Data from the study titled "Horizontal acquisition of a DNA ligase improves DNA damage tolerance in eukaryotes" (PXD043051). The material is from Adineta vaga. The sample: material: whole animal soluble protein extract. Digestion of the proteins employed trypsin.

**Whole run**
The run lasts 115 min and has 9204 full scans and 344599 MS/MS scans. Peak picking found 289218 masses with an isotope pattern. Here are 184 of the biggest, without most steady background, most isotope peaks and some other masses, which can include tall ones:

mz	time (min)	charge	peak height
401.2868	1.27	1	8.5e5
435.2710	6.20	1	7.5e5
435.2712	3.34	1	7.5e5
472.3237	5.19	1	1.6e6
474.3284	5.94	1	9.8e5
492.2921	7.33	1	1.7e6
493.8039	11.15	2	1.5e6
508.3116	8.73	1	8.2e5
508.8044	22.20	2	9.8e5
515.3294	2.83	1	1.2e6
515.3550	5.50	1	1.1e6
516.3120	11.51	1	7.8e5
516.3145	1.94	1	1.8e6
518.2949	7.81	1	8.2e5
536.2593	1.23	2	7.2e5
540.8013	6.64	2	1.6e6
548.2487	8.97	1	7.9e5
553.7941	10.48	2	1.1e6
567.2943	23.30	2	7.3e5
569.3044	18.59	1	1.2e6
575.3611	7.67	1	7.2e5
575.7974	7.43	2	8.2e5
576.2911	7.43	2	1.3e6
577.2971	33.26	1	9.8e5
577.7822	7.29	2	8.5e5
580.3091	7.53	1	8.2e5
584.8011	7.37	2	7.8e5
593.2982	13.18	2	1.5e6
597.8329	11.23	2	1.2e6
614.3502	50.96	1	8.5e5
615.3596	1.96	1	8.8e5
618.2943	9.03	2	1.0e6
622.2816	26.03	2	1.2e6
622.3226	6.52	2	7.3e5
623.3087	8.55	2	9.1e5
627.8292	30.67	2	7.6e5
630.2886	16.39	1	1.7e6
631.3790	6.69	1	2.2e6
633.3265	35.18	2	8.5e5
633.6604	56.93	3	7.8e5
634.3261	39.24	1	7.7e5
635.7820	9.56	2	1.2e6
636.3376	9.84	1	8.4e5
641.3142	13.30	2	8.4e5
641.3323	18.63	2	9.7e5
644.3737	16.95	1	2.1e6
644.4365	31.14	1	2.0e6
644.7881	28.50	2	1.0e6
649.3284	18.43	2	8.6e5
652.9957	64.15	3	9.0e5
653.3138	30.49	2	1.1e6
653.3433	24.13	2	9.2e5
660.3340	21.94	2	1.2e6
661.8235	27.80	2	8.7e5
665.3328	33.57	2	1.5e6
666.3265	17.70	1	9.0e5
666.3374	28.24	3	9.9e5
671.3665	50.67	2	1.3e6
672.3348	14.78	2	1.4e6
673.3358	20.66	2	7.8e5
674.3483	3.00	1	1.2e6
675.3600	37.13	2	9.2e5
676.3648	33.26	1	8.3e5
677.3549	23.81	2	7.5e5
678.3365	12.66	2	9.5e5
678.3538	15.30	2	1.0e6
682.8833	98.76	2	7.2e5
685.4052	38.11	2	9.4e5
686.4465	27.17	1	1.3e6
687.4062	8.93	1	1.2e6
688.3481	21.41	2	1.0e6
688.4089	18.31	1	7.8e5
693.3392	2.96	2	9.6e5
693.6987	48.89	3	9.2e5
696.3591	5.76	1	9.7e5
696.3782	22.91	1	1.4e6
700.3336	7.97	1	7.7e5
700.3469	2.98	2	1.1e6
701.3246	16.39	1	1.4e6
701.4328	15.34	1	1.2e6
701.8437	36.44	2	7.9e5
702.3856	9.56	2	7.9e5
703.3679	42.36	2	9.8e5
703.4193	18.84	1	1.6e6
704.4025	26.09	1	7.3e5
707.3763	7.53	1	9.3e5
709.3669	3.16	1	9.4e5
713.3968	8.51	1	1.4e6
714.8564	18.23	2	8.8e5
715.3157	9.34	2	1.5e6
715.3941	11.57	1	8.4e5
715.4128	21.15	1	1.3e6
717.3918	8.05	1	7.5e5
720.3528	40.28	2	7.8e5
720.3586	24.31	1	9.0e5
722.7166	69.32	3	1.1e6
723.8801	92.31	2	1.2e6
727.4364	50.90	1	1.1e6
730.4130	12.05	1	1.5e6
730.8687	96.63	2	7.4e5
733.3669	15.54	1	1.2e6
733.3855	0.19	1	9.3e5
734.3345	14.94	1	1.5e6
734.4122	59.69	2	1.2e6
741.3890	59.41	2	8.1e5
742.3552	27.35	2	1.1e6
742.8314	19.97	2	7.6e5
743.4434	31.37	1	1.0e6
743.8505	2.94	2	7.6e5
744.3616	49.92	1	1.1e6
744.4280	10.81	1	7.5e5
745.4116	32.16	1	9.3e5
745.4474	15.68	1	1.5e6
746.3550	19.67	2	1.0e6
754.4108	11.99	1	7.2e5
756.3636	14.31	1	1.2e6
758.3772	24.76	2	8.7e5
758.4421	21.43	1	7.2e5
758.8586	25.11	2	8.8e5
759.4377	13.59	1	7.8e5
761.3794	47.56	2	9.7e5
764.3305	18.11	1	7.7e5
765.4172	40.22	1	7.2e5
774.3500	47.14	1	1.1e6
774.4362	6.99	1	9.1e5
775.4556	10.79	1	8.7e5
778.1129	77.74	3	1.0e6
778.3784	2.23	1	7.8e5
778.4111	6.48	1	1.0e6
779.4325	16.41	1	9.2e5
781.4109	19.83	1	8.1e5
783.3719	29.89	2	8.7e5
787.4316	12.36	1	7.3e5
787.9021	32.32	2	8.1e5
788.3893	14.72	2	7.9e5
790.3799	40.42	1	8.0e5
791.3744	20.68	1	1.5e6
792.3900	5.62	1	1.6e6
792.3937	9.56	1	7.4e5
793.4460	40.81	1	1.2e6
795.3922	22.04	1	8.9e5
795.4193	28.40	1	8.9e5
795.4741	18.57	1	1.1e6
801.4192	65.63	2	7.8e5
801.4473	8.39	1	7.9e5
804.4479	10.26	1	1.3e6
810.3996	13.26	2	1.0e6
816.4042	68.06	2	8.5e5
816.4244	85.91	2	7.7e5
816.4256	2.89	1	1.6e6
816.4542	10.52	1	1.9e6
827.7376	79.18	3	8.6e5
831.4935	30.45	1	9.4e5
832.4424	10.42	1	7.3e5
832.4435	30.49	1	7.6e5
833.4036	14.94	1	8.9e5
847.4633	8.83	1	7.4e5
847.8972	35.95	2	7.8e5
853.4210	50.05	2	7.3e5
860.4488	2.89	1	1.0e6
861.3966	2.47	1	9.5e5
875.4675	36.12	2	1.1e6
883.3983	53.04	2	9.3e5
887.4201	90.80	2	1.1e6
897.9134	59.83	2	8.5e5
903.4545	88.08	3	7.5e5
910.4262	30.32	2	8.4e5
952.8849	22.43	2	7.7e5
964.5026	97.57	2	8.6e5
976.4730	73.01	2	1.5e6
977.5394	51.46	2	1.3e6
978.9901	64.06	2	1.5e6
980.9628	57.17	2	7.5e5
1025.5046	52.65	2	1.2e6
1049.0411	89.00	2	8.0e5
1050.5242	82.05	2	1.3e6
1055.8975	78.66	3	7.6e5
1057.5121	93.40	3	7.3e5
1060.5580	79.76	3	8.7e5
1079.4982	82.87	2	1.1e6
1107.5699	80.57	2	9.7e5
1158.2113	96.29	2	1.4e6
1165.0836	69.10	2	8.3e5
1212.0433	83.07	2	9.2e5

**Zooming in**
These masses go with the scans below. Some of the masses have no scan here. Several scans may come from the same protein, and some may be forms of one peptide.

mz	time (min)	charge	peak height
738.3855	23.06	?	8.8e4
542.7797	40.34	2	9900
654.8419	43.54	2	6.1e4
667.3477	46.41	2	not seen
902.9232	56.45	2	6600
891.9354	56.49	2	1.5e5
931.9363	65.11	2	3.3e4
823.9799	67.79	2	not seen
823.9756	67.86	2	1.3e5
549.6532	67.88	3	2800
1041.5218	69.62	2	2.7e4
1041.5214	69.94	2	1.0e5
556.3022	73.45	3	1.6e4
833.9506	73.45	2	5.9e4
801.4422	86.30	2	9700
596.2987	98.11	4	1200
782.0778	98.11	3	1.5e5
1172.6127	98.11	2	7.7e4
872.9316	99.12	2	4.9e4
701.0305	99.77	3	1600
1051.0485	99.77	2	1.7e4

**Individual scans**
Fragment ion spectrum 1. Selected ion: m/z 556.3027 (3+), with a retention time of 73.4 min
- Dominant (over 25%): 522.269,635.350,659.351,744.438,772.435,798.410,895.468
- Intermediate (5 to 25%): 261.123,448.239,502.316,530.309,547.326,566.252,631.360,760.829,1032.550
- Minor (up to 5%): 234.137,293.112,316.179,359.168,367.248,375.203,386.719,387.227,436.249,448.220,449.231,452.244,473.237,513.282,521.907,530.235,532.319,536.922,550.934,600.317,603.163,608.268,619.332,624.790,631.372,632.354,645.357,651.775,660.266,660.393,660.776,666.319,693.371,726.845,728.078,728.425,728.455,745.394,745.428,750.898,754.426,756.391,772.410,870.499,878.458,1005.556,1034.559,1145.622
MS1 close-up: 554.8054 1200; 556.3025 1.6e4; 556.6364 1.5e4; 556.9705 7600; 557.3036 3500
Hits:
#1 RPLYEIPYLFEAR | very high, 99%
Protein: Micrococcal nuclease (EDS130_LOCUS2520, A0A813PM67, Adineta ricciae)
Fragment assignments: y3 at 375.203, y4 at 522.269, y5 at 635.350, y6 at 798.410, y7 at 895.468, y7 2+ at 448.239, b3 at 367.248, b4 at 530.309, b5 at 659.351, b6 at 772.435, b6 2+ at 386.719, b8 at 1032.550, b9 at 1145.622, b4-NH3 at 513.282, b6-H2O at 754.426, a4 at 502.316, a5 at 631.360, a6 at 744.438, int(PY) at 261.123, int(YE) at 293.112

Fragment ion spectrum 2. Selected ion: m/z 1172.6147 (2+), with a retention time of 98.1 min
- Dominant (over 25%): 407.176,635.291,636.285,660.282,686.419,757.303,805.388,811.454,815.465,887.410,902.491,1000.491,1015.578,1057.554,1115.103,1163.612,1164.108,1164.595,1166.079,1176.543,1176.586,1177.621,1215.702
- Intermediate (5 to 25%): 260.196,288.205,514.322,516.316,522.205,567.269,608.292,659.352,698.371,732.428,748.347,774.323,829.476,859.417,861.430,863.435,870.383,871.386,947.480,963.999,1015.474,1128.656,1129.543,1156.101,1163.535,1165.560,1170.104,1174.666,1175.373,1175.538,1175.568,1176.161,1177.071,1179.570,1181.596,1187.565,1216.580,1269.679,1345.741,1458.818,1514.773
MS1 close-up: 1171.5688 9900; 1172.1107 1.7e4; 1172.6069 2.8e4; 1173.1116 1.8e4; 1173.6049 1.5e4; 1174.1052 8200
Hits:
#1 DKETGENIIESLLSEGLVELR | very high, 99%
Protein: Micrococcal nuclease (EDS130_LOCUS2520, A0A813PM67, Adineta ricciae)
Fragment assignments: y2 at 288.205, y4 at 516.316, y6 at 686.419, y7 at 815.465, y8 at 902.491, y9 at 1015.578, y10 at 1128.656, y11 at 1215.702, y20 2+ at 1115.103, b6 at 660.282, b7 at 774.323, b8 at 887.410, b9 at 1000.491, b10 at 1129.543, b11 at 1216.580, b7-NH3 at 757.303, b8-NH3 at 870.383, a8 at 859.417, p-H2O 2+ at 1163.612, p-NH3 2+ at 1164.108

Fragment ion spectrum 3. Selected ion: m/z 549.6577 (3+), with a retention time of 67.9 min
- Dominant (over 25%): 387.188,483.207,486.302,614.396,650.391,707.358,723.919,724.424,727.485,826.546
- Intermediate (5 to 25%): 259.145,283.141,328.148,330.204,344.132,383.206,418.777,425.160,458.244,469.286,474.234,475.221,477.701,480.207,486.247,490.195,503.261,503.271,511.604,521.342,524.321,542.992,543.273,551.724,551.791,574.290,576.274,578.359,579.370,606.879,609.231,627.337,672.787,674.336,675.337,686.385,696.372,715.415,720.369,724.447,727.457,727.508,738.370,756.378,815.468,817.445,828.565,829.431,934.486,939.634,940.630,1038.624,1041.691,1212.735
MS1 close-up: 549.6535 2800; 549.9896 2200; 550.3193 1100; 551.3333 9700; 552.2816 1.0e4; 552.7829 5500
Hits:
#1 SIFSGDTLVVK[+14.0157]PLSR[+14.0157] | very low, 35%
Protein: Micrococcal nuclease (EDS130_LOCUS2520, A0A813PM67, Adineta ricciae), if the peptide is right
Fragment assignments: y4 at 486.302, y6 at 727.485, y7 at 826.546, y8 at 939.634, y10 2+ at 578.359, y11 at 1212.735, y11 2+ at 606.879, y12 2+ at 650.391, y13 2+ at 723.919, b13 2+ at 686.385, y2-NH3 at 259.145, y4-NH3 at 469.286, y13-NH3 2+ at 715.415, b5-H2O at 474.234, int(GDTL) at 387.188, y13 2+ isotope at 724.424

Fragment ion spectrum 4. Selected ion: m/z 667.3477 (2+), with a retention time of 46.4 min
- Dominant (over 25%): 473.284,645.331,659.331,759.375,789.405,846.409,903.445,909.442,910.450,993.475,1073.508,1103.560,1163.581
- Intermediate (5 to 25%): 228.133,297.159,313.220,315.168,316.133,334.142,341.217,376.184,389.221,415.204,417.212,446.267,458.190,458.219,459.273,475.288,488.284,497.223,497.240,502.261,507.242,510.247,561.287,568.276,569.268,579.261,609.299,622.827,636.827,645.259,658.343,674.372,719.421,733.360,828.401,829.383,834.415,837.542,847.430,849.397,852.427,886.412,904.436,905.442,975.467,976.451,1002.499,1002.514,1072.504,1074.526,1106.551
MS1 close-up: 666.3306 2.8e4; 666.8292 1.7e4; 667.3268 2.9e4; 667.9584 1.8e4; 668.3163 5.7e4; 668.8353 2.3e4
Hits:
#1 AVGLFSNGN[+0.9840]GLQR | high, 95%
Protein: Micrococcal nuclease (EDS130_LOCUS2520, A0A813PM67, Adineta ricciae)
Fragment assignments: y4 at 473.284, y6 at 645.331, y7 at 759.375, y8 at 846.409, y9 at 993.475, y9 2+ at 497.240, y10 at 1106.551, y11 at 1163.581, b3 at 228.133, b4 at 341.217, b5 at 488.284, y8-H2O at 828.401, y8-NH3 at 829.383, y9-H2O at 975.467, y9-NH3 at 976.451, y12-H2O 2+ at 622.827, p-H2O 2+ at 658.343

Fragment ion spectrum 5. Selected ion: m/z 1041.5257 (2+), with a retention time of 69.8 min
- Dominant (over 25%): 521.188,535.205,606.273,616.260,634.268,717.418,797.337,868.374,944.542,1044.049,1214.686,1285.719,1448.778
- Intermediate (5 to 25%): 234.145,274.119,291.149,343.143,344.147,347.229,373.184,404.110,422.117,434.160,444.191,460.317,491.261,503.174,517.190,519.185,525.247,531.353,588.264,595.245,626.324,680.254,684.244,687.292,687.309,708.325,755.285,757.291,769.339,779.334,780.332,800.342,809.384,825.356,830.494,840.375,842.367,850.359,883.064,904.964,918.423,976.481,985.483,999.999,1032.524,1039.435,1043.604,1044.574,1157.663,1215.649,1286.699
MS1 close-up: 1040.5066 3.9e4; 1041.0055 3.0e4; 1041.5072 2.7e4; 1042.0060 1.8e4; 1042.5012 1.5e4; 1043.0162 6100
Hits:
#1 IC[+57.0215]C[+57.0215]TVYAGNVNLGEALISK | very high, 99%
Protein: Micrococcal nuclease (EDS130_LOCUS2520, A0A813PM67, Adineta ricciae)
Fragment assignments: y2 at 234.145, y3 at 347.229, y4 at 460.317, y5 at 531.353, y7 at 717.418, y8 at 830.494, y9 at 944.542, y10 at 1043.604, y11 at 1157.663, y12 at 1214.686, y13 at 1285.719, y14 at 1448.778, y17 2+ at 904.964, b2 at 274.119, b3 at 434.160, b4 at 535.205, b5 at 634.268, b6 at 797.337, b7 at 868.374, b9 at 1039.435, y18-NH3 2+ at 976.481, b4-H2O at 517.190, b5-H2O at 616.260, b6-H2O at 779.334, b7-H2O at 850.359, a5 at 606.273, a6 at 769.339, a7 at 840.375, p-H2O 2+ at 1032.524, int(C[+57.0215]C[+57.0215]T-H2O) at 404.110, int(C[+57.0215]C[+57.0215]T) at 422.117, int(C[+57.0215]C[+57.0215]TV) at 521.188

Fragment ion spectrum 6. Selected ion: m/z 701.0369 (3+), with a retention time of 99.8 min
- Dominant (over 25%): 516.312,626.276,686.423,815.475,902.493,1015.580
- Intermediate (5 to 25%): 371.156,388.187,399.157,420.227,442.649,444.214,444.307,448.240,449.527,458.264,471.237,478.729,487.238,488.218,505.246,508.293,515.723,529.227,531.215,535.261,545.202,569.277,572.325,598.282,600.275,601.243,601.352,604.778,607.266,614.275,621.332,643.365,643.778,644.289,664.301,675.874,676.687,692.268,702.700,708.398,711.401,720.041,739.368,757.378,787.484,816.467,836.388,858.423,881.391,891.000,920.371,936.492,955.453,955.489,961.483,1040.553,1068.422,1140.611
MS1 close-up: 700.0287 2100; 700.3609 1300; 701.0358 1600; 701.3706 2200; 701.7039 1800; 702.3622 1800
Against scan 2, this peptide measures about 243.13 Da lighter. Recurring here: scan 2's y4, y6, y7, y8 and y9. Moved by the same mass: scan 2's b8 to 644.289 (b6 here), b9 to 757.378 (b7 here).
Hits:
#1 ETGENIIESLLSEGLVELR | high, 90%
Protein: Micrococcal nuclease (EDS130_LOCUS2520, A0A813PM67, Adineta ricciae)
Fragment assignments: y4 at 516.312, y6 at 686.423, y7 at 815.475, y8 at 902.493, y9 at 1015.580, y9 2+ at 508.293, b6 at 644.289, b7 at 757.378, b4-H2O at 399.157, b6-H2O at 626.276, b7-H2O at 739.368, b9-H2O at 955.453

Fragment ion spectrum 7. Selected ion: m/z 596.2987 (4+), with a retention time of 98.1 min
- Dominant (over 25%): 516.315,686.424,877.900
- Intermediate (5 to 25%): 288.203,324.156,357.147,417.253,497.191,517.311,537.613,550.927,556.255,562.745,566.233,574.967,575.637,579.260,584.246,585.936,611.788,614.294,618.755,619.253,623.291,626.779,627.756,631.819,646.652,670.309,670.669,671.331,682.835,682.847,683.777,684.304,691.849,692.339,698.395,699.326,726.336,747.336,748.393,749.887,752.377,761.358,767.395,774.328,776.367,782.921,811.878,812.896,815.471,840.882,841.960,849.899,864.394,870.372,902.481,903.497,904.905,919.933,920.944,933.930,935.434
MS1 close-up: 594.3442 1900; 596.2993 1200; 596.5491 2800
Compared with scan 2, this peptide measures about 37.95 Da heavier. Shared peaks include scan 2's b7, y2, y4, y6, y7 and y8.
Hits:
#1 DKETGENIIESLLSEGLVELR, carrying a calcium ion in place of two protons (+37.947 Da) at an undetermined site | high, 90%
Protein: Micrococcal nuclease (EDS130_LOCUS2520, A0A813PM67, Adineta ricciae)
Fragment assignments: y2 at 288.203, y3 at 417.253, y4 at 516.315, y6 at 686.424, y7 at 815.471, y8 at 902.481, y12 2+ at 691.849, y13 2+ at 748.393, b7 at 774.328, b10 2+ at 584.246, b11 2+ at 627.756, b12 2+ at 684.304, b17 2+ at 933.930, y12-H2O 2+ at 682.835, b8-NH3 at 870.372, b11-H2O 2+ at 618.755, b11-NH3 2+ at 619.253

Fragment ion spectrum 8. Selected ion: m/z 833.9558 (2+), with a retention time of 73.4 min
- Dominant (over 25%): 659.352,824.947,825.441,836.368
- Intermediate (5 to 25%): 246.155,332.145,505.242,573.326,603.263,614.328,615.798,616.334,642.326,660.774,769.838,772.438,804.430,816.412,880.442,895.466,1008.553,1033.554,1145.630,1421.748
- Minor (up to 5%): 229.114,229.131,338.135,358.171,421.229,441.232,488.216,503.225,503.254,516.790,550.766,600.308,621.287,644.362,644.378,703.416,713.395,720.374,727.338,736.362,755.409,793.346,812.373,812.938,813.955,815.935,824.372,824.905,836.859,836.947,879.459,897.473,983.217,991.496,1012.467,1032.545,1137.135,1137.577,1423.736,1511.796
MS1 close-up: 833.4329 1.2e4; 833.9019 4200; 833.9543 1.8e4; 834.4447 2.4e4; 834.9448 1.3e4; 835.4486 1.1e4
The same neutral mass as scan 1, in a different charge state and at about the same time. Shared peaks include scan 1's b5, b6, b8, b9 and y7.
Hits:
#1 RPLYEIPYLFEAR | very high, 99%
Protein: Micrococcal nuclease (EDS130_LOCUS2520, A0A813PM67, Adineta ricciae)
Fragment assignments: y2 at 246.155, y7 at 895.466, y8 at 1008.553, y9 at 1137.577, b5 at 659.352, b6 at 772.438, b8 at 1032.545, b9 at 1145.630, b9 2+ at 573.326, b11 at 1421.748, y2-NH3 at 229.131, y3-NH3 at 358.171, y4-NH3 at 505.242, b5-NH3 at 642.326, b6-NH3 at 755.409, p-H2O 2+ at 824.947, p-NH3 2+ at 825.441, int(PLYE) at 503.254, int(PLYEI) at 616.334

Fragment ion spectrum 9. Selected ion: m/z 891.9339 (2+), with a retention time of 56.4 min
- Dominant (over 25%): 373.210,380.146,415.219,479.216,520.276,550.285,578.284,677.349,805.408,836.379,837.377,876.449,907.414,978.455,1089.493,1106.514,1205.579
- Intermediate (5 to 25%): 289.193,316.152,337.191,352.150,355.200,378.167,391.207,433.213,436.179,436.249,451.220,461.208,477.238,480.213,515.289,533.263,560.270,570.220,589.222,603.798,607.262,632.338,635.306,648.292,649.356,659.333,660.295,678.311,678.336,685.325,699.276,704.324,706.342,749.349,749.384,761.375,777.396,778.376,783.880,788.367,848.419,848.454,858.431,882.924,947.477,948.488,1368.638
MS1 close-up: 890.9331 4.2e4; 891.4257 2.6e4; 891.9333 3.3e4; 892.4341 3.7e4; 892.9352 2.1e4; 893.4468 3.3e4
Hits:
#1 VVTDYVQAASNDFPEK | very high, 99%
Protein: Micrococcal nuclease (EDS130_LOCUS2520, A0A813PM67, Adineta ricciae)
Fragment assignments: y3 at 373.210, y4 at 520.276, y5 at 635.306, y6 at 749.349, y7 at 836.379, y8 at 907.414, y9 at 978.455, y10 at 1106.514, y11 at 1205.579, y12 at 1368.638, b4 at 415.219, b5 at 578.284, b6 at 677.349, b7 at 805.408, b8 at 876.449, b9 at 947.477, y3-H2O at 355.200, y10-NH3 at 1089.493, b5-H2O at 560.270, b6-H2O at 659.333, b8-H2O at 858.431, a5 at 550.285, a6 at 649.356, a8 at 848.454, p-H2O 2+ at 882.924, int(VTD) at 316.152, int(DYV) at 378.167, int(TDY) at 380.146, int(VTDY) at 479.216, y7 isotope at 837.377

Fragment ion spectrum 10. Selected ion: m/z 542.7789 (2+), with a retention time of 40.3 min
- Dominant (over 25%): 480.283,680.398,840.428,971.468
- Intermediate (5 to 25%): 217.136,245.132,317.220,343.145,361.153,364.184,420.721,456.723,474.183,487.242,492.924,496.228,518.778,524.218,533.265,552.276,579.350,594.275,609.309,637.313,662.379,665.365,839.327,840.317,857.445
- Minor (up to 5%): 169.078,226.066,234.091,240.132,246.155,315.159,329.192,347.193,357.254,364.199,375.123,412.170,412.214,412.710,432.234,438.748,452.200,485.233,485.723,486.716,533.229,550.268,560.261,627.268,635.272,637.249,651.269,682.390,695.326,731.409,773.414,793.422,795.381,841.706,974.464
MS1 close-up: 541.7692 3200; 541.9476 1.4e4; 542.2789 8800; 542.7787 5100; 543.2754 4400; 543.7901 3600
Hits:
#1 LMC[+57.0215]TVYLGK | very high, 99%
Protein: Micrococcal nuclease (EDS130_LOCUS2520, A0A813PM67, Adineta ricciae)
Fragment assignments: y3 at 317.220, y4 at 480.283, y5 at 579.350, y6 at 680.398, y7 at 840.428, y7 2+ at 420.721, y8 at 971.468, b2 at 245.132, a2 at 217.136, int(C[+57.0215]TV-H2O) at 343.145, int(C[+57.0215]TV) at 361.153, int(C[+57.0215]TVY) at 524.218

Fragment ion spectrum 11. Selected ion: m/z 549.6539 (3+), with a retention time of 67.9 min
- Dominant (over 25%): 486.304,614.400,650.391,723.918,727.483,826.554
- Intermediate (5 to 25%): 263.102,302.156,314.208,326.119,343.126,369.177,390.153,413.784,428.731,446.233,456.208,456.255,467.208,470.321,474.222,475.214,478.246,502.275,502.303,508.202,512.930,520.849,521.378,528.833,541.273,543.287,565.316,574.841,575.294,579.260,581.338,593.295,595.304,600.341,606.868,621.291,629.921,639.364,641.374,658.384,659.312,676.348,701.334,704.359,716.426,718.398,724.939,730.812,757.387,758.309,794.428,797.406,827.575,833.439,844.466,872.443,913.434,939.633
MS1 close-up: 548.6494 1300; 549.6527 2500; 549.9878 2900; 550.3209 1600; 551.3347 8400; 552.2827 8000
Hits:
#1 SIFSGDTLVVK[+14.0157]PLSR[+14.0157] | low, 40%
Protein: Micrococcal nuclease (EDS130_LOCUS2520, A0A813PM67, Adineta ricciae), if the peptide is right
Fragment assignments: y4 at 486.304, y6 at 727.483, y7 at 826.554, y7 2+ at 413.784, y8 at 939.633, y8 2+ at 470.321, y9 2+ at 520.849, y11 2+ at 606.868, y12 2+ at 650.391, y13 2+ at 723.918, b11 2+ at 581.338, y12-H2O 2+ at 641.374, int(TLV) at 314.208

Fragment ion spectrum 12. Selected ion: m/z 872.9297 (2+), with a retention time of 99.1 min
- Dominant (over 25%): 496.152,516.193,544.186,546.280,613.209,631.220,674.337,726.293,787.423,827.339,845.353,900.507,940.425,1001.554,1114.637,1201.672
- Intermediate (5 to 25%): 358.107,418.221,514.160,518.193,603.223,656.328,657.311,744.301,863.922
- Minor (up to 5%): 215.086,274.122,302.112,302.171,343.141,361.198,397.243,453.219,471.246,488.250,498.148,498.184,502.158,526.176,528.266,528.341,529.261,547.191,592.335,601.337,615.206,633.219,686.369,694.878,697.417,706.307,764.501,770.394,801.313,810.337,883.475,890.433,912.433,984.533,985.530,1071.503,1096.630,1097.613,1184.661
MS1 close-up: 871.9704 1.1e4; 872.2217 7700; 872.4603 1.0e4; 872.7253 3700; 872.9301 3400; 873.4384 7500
Hits:
#1 C[+39.9949]VDWSLTLLQQGWR | moderate, 70%
Protein: a variant or close relative of Micrococcal nuclease (EDS130_LOCUS2520, A0A813PM67, Adineta ricciae), if the peptide is right
Fragment assignments: y2 at 361.198, y3 at 418.221, y4 at 546.280, y5 at 674.337, y6 at 787.423, y7 at 900.507, y8 at 1001.554, y9 at 1114.637, y10 at 1201.672, y10 2+ at 601.337, b3 at 358.107, b4 at 544.186, b5 at 631.220, b6 at 744.301, b7 at 845.353, y4-H2O at 528.266, y5-NH3 at 657.311, y6-NH3 at 770.394, y7-NH3 at 883.475, y8-NH3 at 984.533, y9-H2O at 1096.630, y9-NH3 at 1097.613, y10-H2O 2+ at 592.335, b4-H2O at 526.176, b5-H2O at 613.209, b6-H2O at 726.293, b7-H2O at 827.339, b8-H2O at 940.425, a2 at 215.086, a4 at 516.193, a5 at 603.223, p-H2O 2+ at 863.922, int(DW) at 302.112, int(SLT) at 302.171, int(WSLT) at 488.250, y8-NH3 isotope at 985.530

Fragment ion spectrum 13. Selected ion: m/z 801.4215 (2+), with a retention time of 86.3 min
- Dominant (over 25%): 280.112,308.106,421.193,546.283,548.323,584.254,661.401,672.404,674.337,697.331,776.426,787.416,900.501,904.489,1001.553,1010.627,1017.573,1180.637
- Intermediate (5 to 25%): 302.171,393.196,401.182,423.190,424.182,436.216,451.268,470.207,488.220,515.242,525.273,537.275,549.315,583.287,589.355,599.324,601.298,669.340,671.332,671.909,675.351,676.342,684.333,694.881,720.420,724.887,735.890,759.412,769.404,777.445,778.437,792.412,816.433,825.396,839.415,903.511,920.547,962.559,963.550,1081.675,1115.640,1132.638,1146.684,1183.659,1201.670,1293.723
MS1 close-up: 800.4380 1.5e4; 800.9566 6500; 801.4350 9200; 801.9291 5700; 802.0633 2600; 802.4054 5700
Hits:
#1 VDWSLTLLQQGWR | very high, 99%
Protein: a variant or close relative of Micrococcal nuclease (EDS130_LOCUS2520, A0A813PM67, Adineta ricciae)
Fragment assignments: y4 at 546.283, y5 at 674.337, y6 at 787.416, y7 at 900.501, y8 at 1001.553, y10 at 1201.670, b3 at 401.182, b5 at 601.298, y10-H2O at 1183.659, b4-H2O at 470.207, b5-H2O at 583.287, b6-H2O at 684.333, int(SLT) at 302.171

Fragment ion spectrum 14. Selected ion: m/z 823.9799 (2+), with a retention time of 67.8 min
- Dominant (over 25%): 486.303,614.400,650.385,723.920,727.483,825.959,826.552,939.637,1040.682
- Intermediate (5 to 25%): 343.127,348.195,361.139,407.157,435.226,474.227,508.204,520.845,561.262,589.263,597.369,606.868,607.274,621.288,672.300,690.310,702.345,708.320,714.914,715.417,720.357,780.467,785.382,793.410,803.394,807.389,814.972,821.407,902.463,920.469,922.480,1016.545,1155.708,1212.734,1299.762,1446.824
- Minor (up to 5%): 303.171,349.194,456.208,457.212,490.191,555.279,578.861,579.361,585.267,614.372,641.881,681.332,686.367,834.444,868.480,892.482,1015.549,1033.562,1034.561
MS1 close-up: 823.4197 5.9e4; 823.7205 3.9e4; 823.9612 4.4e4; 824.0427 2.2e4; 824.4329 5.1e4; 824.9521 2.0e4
Hits: no confident match

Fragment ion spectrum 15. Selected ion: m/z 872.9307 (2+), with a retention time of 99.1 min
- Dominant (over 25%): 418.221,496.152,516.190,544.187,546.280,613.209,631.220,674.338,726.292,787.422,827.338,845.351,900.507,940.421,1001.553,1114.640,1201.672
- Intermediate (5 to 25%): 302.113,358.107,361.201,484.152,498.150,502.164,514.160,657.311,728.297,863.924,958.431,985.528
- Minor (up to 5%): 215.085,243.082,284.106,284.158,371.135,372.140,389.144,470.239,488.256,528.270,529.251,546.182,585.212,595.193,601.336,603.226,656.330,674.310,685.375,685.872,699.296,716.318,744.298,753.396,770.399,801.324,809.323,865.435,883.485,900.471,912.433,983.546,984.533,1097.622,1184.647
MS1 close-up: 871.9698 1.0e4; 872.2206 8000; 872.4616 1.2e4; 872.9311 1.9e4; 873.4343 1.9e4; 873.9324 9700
Relative to scan 13, the neutral mass is about 143.02 Da heavier. Recurring here: scan 13's y4, y5, y6, y7, y8 and y10. Moved by the same mass: scan 13's b3 to 544.187 (b4 here).
Hits:
#1 C[+39.9949]VDWSLTLLQQGWR | moderate, 75%
Protein: a variant or close relative of Micrococcal nuclease (EDS130_LOCUS2520, A0A813PM67, Adineta ricciae), if the peptide is right
Fragment assignments: y2 at 361.201, y3 at 418.221, y4 at 546.280, y5 at 674.338, y6 at 787.422, y7 at 900.507, y8 at 1001.553, y9 at 1114.640, y10 at 1201.672, y10 2+ at 601.336, b2 at 243.082, b3 at 358.107, b4 at 544.187, b5 at 631.220, b6 at 744.298, b7 at 845.351, b8 at 958.431, y4-H2O at 528.270, y4-NH3 at 529.251, y5-NH3 at 657.311, y6-NH3 at 770.399, y7-NH3 at 883.485, y8-H2O at 983.546, y8-NH3 at 984.533, y9-NH3 at 1097.622, y10-NH3 at 1184.647, y11-H2O 2+ at 685.375, y11-NH3 2+ at 685.872, b5-H2O at 613.209, b6-H2O at 726.292, b7-H2O at 827.338, b8-H2O at 940.421, a2 at 215.085, a4 at 516.190, a5 at 603.226, p-H2O 2+ at 863.924, int(DW) at 302.113, int(DWS-H2O) at 371.135, int(DWS) at 389.144

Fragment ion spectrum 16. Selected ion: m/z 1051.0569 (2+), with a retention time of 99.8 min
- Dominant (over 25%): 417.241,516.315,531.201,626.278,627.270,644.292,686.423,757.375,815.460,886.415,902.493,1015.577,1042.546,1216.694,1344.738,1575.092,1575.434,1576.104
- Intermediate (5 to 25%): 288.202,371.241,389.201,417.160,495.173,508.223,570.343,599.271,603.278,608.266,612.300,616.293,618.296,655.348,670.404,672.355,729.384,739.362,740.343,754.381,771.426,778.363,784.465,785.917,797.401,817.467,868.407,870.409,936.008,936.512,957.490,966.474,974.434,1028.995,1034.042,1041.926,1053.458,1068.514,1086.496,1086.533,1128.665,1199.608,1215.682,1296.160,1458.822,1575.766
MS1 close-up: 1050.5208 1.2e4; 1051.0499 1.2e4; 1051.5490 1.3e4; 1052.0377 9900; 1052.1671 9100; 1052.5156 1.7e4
Same neutral mass as scan 6, in a different charge state and at about the same time. Recurring here: scan 6's b6, b7, y4, y6, y7, y8 and y9.
Hits:
#1 ETGENIIESLLSEGLVELR | very high, 99%
Protein: Micrococcal nuclease (EDS130_LOCUS2520, A0A813PM67, Adineta ricciae)
Fragment assignments: y2 at 288.202, y3 at 417.241, y4 at 516.315, y6 at 686.423, y7 at 815.460, y8 at 902.493, y9 at 1015.577, y10 at 1128.665, y11 at 1215.682, y12 at 1344.738, y17 2+ at 936.008, b4 at 417.160, b5 at 531.201, b6 at 644.292, b7 at 757.375, b8 at 886.415, b10 at 1086.533, b11 at 1199.608, b6-H2O at 626.278, b6-NH3 at 627.270, b7-H2O at 739.362, b7-NH3 at 740.343, b8-H2O at 868.407, b10-H2O at 1068.514, a6 at 616.293, p-NH3 2+ at 1042.546, y17 2+ isotope at 936.512, y11 isotope at 1216.694

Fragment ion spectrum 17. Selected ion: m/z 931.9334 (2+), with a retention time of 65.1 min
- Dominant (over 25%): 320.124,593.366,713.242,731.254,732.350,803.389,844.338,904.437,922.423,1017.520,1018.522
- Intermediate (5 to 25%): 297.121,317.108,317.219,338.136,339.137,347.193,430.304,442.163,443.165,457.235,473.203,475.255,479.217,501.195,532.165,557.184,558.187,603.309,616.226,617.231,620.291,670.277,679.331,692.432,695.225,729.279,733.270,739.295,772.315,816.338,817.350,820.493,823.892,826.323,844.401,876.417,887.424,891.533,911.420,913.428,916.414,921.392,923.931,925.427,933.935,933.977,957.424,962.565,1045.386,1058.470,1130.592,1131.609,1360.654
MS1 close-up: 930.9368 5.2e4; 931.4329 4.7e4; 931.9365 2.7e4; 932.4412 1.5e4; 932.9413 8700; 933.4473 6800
Hits: not identified

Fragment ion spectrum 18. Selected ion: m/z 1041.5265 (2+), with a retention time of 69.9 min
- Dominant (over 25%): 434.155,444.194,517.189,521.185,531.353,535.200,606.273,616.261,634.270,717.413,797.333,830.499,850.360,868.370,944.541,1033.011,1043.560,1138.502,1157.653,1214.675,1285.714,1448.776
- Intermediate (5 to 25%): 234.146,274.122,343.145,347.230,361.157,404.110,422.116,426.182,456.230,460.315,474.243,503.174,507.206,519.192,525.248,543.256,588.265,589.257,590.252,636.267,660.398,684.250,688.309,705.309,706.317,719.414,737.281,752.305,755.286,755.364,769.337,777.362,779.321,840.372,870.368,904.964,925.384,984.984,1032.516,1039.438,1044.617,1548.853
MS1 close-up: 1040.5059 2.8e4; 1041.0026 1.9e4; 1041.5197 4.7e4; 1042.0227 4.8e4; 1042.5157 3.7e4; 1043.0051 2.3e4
Same precursor as scan 5 and at about the same time. Recurring here: scan 5's y7, y8, y9, y11, y12, y13, y14 and y17 2+.
Hits:
#1 IC[+57.0215]C[+57.0215]TVYAGNVNLGEALISK | very high, 99%
Protein: Micrococcal nuclease (EDS130_LOCUS2520, A0A813PM67, Adineta ricciae)
Fragment assignments: y2 at 234.146, y3 at 347.230, y4 at 460.315, y5 at 531.353, y6 at 660.398, y7 at 717.413, y8 at 830.499, y9 at 944.541, y11 at 1157.653, y12 at 1214.675, y13 at 1285.714, y14 at 1448.776, y17 2+ at 904.964, y18 2+ at 984.984, b2 at 274.122, b3 at 434.155, b4 at 535.200, b5 at 634.270, b6 at 797.333, b7 at 868.370, b8 at 925.384, b9 at 1039.438, b10 at 1138.502, b4-H2O at 517.189, b5-H2O at 616.261, b6-H2O at 779.321, b7-H2O at 850.360, a4 at 507.206, a5 at 606.273, a6 at 769.337, a7 at 840.372, p-H2O 2+ at 1032.516, p-NH3 2+ at 1033.011, int(C[+57.0215]TV-H2O) at 343.145, int(C[+57.0215]TV) at 361.157, int(C[+57.0215]C[+57.0215]T) at 422.116, int(C[+57.0215]C[+57.0215]TV) at 521.185

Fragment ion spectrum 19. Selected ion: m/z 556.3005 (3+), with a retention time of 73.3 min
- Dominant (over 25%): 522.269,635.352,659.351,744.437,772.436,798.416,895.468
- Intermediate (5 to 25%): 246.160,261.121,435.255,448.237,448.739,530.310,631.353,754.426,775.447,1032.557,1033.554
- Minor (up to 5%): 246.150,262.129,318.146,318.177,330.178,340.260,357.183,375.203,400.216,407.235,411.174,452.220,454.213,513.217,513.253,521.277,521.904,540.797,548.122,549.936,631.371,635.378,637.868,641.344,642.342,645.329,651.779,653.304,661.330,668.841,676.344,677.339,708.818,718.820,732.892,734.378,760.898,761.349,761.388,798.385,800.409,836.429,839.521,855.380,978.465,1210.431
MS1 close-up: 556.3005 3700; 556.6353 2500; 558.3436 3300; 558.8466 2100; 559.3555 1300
The same precursor as scan 1 and at about the same time. Shared peaks include that scan's b6, b8, y3, y4, y5, y6, y7 and y7 2+.
Hits:
#1 RPLYEIPYLFEAR | very high, 99%
Protein: Micrococcal nuclease (EDS130_LOCUS2520, A0A813PM67, Adineta ricciae)
Fragment assignments: y2 at 246.160, y3 at 375.203, y4 at 522.269, y5 at 635.352, y5 2+ at 318.177, y6 at 798.416, y7 at 895.468, y7 2+ at 448.237, b4 at 530.310, b5 at 659.351, b5 2+ at 330.178, b6 at 772.436, b7 2+ at 435.255, b8 at 1032.557, y3-H2O at 357.183, b5-H2O at 641.344, b6-H2O at 754.426, a5 at 631.353, a6 at 744.437, int(PYLF) at 521.277, b8 isotope at 1033.554

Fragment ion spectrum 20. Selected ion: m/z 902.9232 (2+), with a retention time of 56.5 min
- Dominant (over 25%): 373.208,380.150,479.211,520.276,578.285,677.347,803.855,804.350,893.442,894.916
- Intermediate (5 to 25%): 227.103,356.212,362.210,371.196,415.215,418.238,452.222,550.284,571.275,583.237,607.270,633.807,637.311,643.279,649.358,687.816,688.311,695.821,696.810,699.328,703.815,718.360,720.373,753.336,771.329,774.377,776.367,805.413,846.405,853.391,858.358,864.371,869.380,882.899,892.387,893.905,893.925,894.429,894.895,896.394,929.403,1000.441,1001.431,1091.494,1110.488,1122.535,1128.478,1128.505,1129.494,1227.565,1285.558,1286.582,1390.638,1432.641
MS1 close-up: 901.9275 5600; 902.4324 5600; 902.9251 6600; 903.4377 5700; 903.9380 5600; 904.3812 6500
Against scan 9, this peptide measures about 21.98 Da heavier. Shared peaks include scan 9's b4, b5, b6, b7, y3 and y4. Shifted by that mass: that scan's y6 to 771.329, y7 to 858.358, y8 to 929.403, y9 to 1000.441, y10 to 1128.505.
Hits:
#1 VVTDYVQAASNDFPEK, carrying a sodium ion in place of a proton (+21.982 Da) at an undetermined site | high, 90%
Protein: Micrococcal nuclease (EDS130_LOCUS2520, A0A813PM67, Adineta ricciae)
Fragment assignments: y3 at 373.208, y4 at 520.276, y6 at 771.329, y7 at 858.358, y8 at 929.403, y9 at 1000.441, y10 at 1128.505, y11 at 1227.565, y12 at 1390.638, y12 2+ at 695.821, y13 2+ at 753.336, y14 2+ at 803.855, y15 2+ at 853.391, b4 at 415.215, b5 at 578.285, b6 at 677.347, b7 at 805.413, b12 at 1285.558, b13 at 1432.641, y10-H2O at 1110.488, a6 at 649.358, p-H2O 2+ at 893.925, int(PE) at 227.103, p-H2O 2+ isotope at 894.429

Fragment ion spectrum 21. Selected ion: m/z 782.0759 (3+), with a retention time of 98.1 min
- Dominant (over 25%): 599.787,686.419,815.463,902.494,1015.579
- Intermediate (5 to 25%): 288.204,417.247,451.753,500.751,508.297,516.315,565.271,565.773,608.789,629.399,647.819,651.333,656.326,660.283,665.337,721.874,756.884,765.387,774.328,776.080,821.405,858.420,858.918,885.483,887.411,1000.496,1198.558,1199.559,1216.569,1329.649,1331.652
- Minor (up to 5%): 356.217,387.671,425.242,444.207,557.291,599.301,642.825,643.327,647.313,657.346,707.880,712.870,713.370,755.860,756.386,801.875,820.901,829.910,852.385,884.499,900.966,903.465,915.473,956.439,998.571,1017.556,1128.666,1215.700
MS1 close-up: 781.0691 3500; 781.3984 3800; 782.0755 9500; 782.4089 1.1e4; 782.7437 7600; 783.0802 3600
Same neutral mass as scan 2, in a different charge state and at about the same time. The peaks in common include that scan's y2, y4, y6, y7, y8, y9, y10 and y11.
Hits:
#1 DKETGENIIESLLSEGLVELR | very high, 99%
Protein: Micrococcal nuclease (EDS130_LOCUS2520, A0A813PM67, Adineta ricciae)
Fragment assignments: y2 at 288.204, y3 at 417.247, y4 at 516.315, y5 at 629.399, y6 at 686.419, y7 at 815.463, y8 at 902.494, y8 2+ at 451.753, y9 at 1015.579, y9 2+ at 508.297, y10 at 1128.666, y11 at 1215.700, b6 at 660.283, b7 at 774.328, b7 2+ at 387.671, b8 at 887.411, b8 2+ at 444.207, b9 at 1000.496, b9 2+ at 500.751, b10 2+ at 565.271, b11 at 1216.569, b11 2+ at 608.789, b12 at 1329.649, b12 2+ at 665.337, b13 2+ at 721.874, b14 2+ at 765.387, b15 2+ at 829.910, b16 2+ at 858.420, b11-H2O at 1198.558, b11-H2O 2+ at 599.787, b12-H2O 2+ at 656.326, b13-H2O 2+ at 712.870, b14-H2O 2+ at 756.386, b15-H2O 2+ at 820.901, b15-NH3 2+ at 821.405, p-H2O 3+ at 776.080, int(IIE) at 356.217, b13-H2O 2+ isotope at 713.370, b14-H2O 2+ isotope at 756.884, b16 2+ isotope at 858.918, b11-H2O isotope at 1199.559

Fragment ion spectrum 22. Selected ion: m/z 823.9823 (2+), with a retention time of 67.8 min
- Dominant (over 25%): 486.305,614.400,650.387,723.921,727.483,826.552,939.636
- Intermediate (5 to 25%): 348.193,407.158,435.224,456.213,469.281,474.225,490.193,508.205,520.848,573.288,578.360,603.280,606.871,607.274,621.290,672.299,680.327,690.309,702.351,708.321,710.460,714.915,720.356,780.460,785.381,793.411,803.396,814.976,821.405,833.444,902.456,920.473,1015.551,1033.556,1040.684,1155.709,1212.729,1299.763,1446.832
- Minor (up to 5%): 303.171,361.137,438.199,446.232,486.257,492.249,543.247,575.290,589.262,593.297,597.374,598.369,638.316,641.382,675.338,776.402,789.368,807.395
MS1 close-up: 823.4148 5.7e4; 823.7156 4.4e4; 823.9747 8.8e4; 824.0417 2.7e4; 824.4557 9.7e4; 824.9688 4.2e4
Hits: unidentified

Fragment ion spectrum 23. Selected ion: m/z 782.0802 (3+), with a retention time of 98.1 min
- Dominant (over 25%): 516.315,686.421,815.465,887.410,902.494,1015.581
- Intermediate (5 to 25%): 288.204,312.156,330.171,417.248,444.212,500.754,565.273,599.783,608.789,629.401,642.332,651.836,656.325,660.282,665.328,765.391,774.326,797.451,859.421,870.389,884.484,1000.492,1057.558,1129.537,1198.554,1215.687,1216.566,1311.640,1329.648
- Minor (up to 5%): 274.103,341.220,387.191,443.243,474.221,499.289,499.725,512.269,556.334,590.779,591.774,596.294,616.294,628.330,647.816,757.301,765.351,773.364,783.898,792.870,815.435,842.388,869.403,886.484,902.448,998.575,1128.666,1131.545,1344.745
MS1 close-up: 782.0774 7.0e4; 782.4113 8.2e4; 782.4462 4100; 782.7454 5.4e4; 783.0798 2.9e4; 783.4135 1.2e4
The same neutral mass as scan 2, at another charge and at about the same time. The peaks in common include scan 2's y2, y4, y6, y7, y8, y9, y10 and y11.
Hits:
#1 DKETGENIIESLLSEGLVELR | very high, 99%
Protein: Micrococcal nuclease (EDS130_LOCUS2520, A0A813PM67, Adineta ricciae)
Fragment assignments: y2 at 288.204, y3 at 417.248, y4 at 516.315, y5 at 629.401, y6 at 686.421, y7 at 815.465, y8 at 902.494, y9 at 1015.581, y10 at 1128.666, y11 at 1215.687, y12 at 1344.745, b4 at 474.221, b6 at 660.282, b7 at 774.326, b8 at 887.410, b8 2+ at 444.212, b9 at 1000.492, b9 2+ at 500.754, b10 at 1129.537, b10 2+ at 565.273, b11 at 1216.566, b11 2+ at 608.789, b12 at 1329.648, b12 2+ at 665.328, b14 2+ at 765.391, y4-NH3 at 499.289, y7-H2O at 797.451, y8-H2O at 884.484, y8-NH3 2+ at 443.243, b7-NH3 at 757.301, b8-H2O at 869.403, b8-NH3 at 870.389, b11-H2O at 1198.554, b11-H2O 2+ at 599.783, b12-H2O at 1311.640, b12-H2O 2+ at 656.325, a8 at 859.421, int(SEG) at 274.103, int(NII) at 341.220, int(LSEG) at 387.191

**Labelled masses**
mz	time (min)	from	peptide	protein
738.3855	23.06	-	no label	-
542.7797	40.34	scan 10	LMC[+57.0215]TVYLGK	Micrococcal nuclease (A0A813PM67)
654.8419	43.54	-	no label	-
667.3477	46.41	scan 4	AVGLFSNGN[+0.9840]GLQR	Micrococcal nuclease (A0A813PM67)
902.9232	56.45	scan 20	VVTDYVQAASNDFPEK with a sodium ion in place of a proton (+21.982 Da) (unlocalised)	Micrococcal nuclease (A0A813PM67)
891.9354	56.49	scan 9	VVTDYVQAASNDFPEK	Micrococcal nuclease (A0A813PM67)
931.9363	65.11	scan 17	no label	-
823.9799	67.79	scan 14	no label	-
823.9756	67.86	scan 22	no label	-
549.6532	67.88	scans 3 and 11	SIFSGDTLVVK[+14.0157]PLSR[+14.0157] (only a guess)	Micrococcal nuclease (A0A813PM67), if the peptide is right
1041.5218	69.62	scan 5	IC[+57.0215]C[+57.0215]TVYAGNVNLGEALISK	Micrococcal nuclease (A0A813PM67)
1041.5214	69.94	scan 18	IC[+57.0215]C[+57.0215]TVYAGNVNLGEALISK	Micrococcal nuclease (A0A813PM67)
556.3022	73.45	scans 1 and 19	RPLYEIPYLFEAR	Micrococcal nuclease (A0A813PM67)
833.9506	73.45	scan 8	RPLYEIPYLFEAR	Micrococcal nuclease (A0A813PM67)
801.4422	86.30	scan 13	VDWSLTLLQQGWR	a variant or close relative of Micrococcal nuclease (A0A813PM67)
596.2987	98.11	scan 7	DKETGENIIESLLSEGLVELR + a calcium ion in place of two protons (+37.947 Da) (site open)	Micrococcal nuclease (A0A813PM67)
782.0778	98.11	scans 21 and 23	DKETGENIIESLLSEGLVELR	Micrococcal nuclease (A0A813PM67)
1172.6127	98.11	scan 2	DKETGENIIESLLSEGLVELR	Micrococcal nuclease (A0A813PM67)
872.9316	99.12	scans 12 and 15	C[+39.9949]VDWSLTLLQQGWR (uncertain)	a variant or close relative of Micrococcal nuclease (A0A813PM67), if the peptide is right
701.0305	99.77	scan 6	ETGENIIESLLSEGLVELR	Micrococcal nuclease (A0A813PM67)
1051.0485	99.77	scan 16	ETGENIIESLLSEGLVELR	Micrococcal nuclease (A0A813PM67)

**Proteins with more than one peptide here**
- Scans 1, 2, 4, 5, 6, 7, 8, 9, 10, 13, 16, 18, 19, 20, 21 and 23: 8 peptides of Micrococcal nuclease (EDS130_LOCUS2520, A0A813PM67, Adineta ricciae) or of its close relatives. Scans 3, 11, 12 and 15 may belong here too.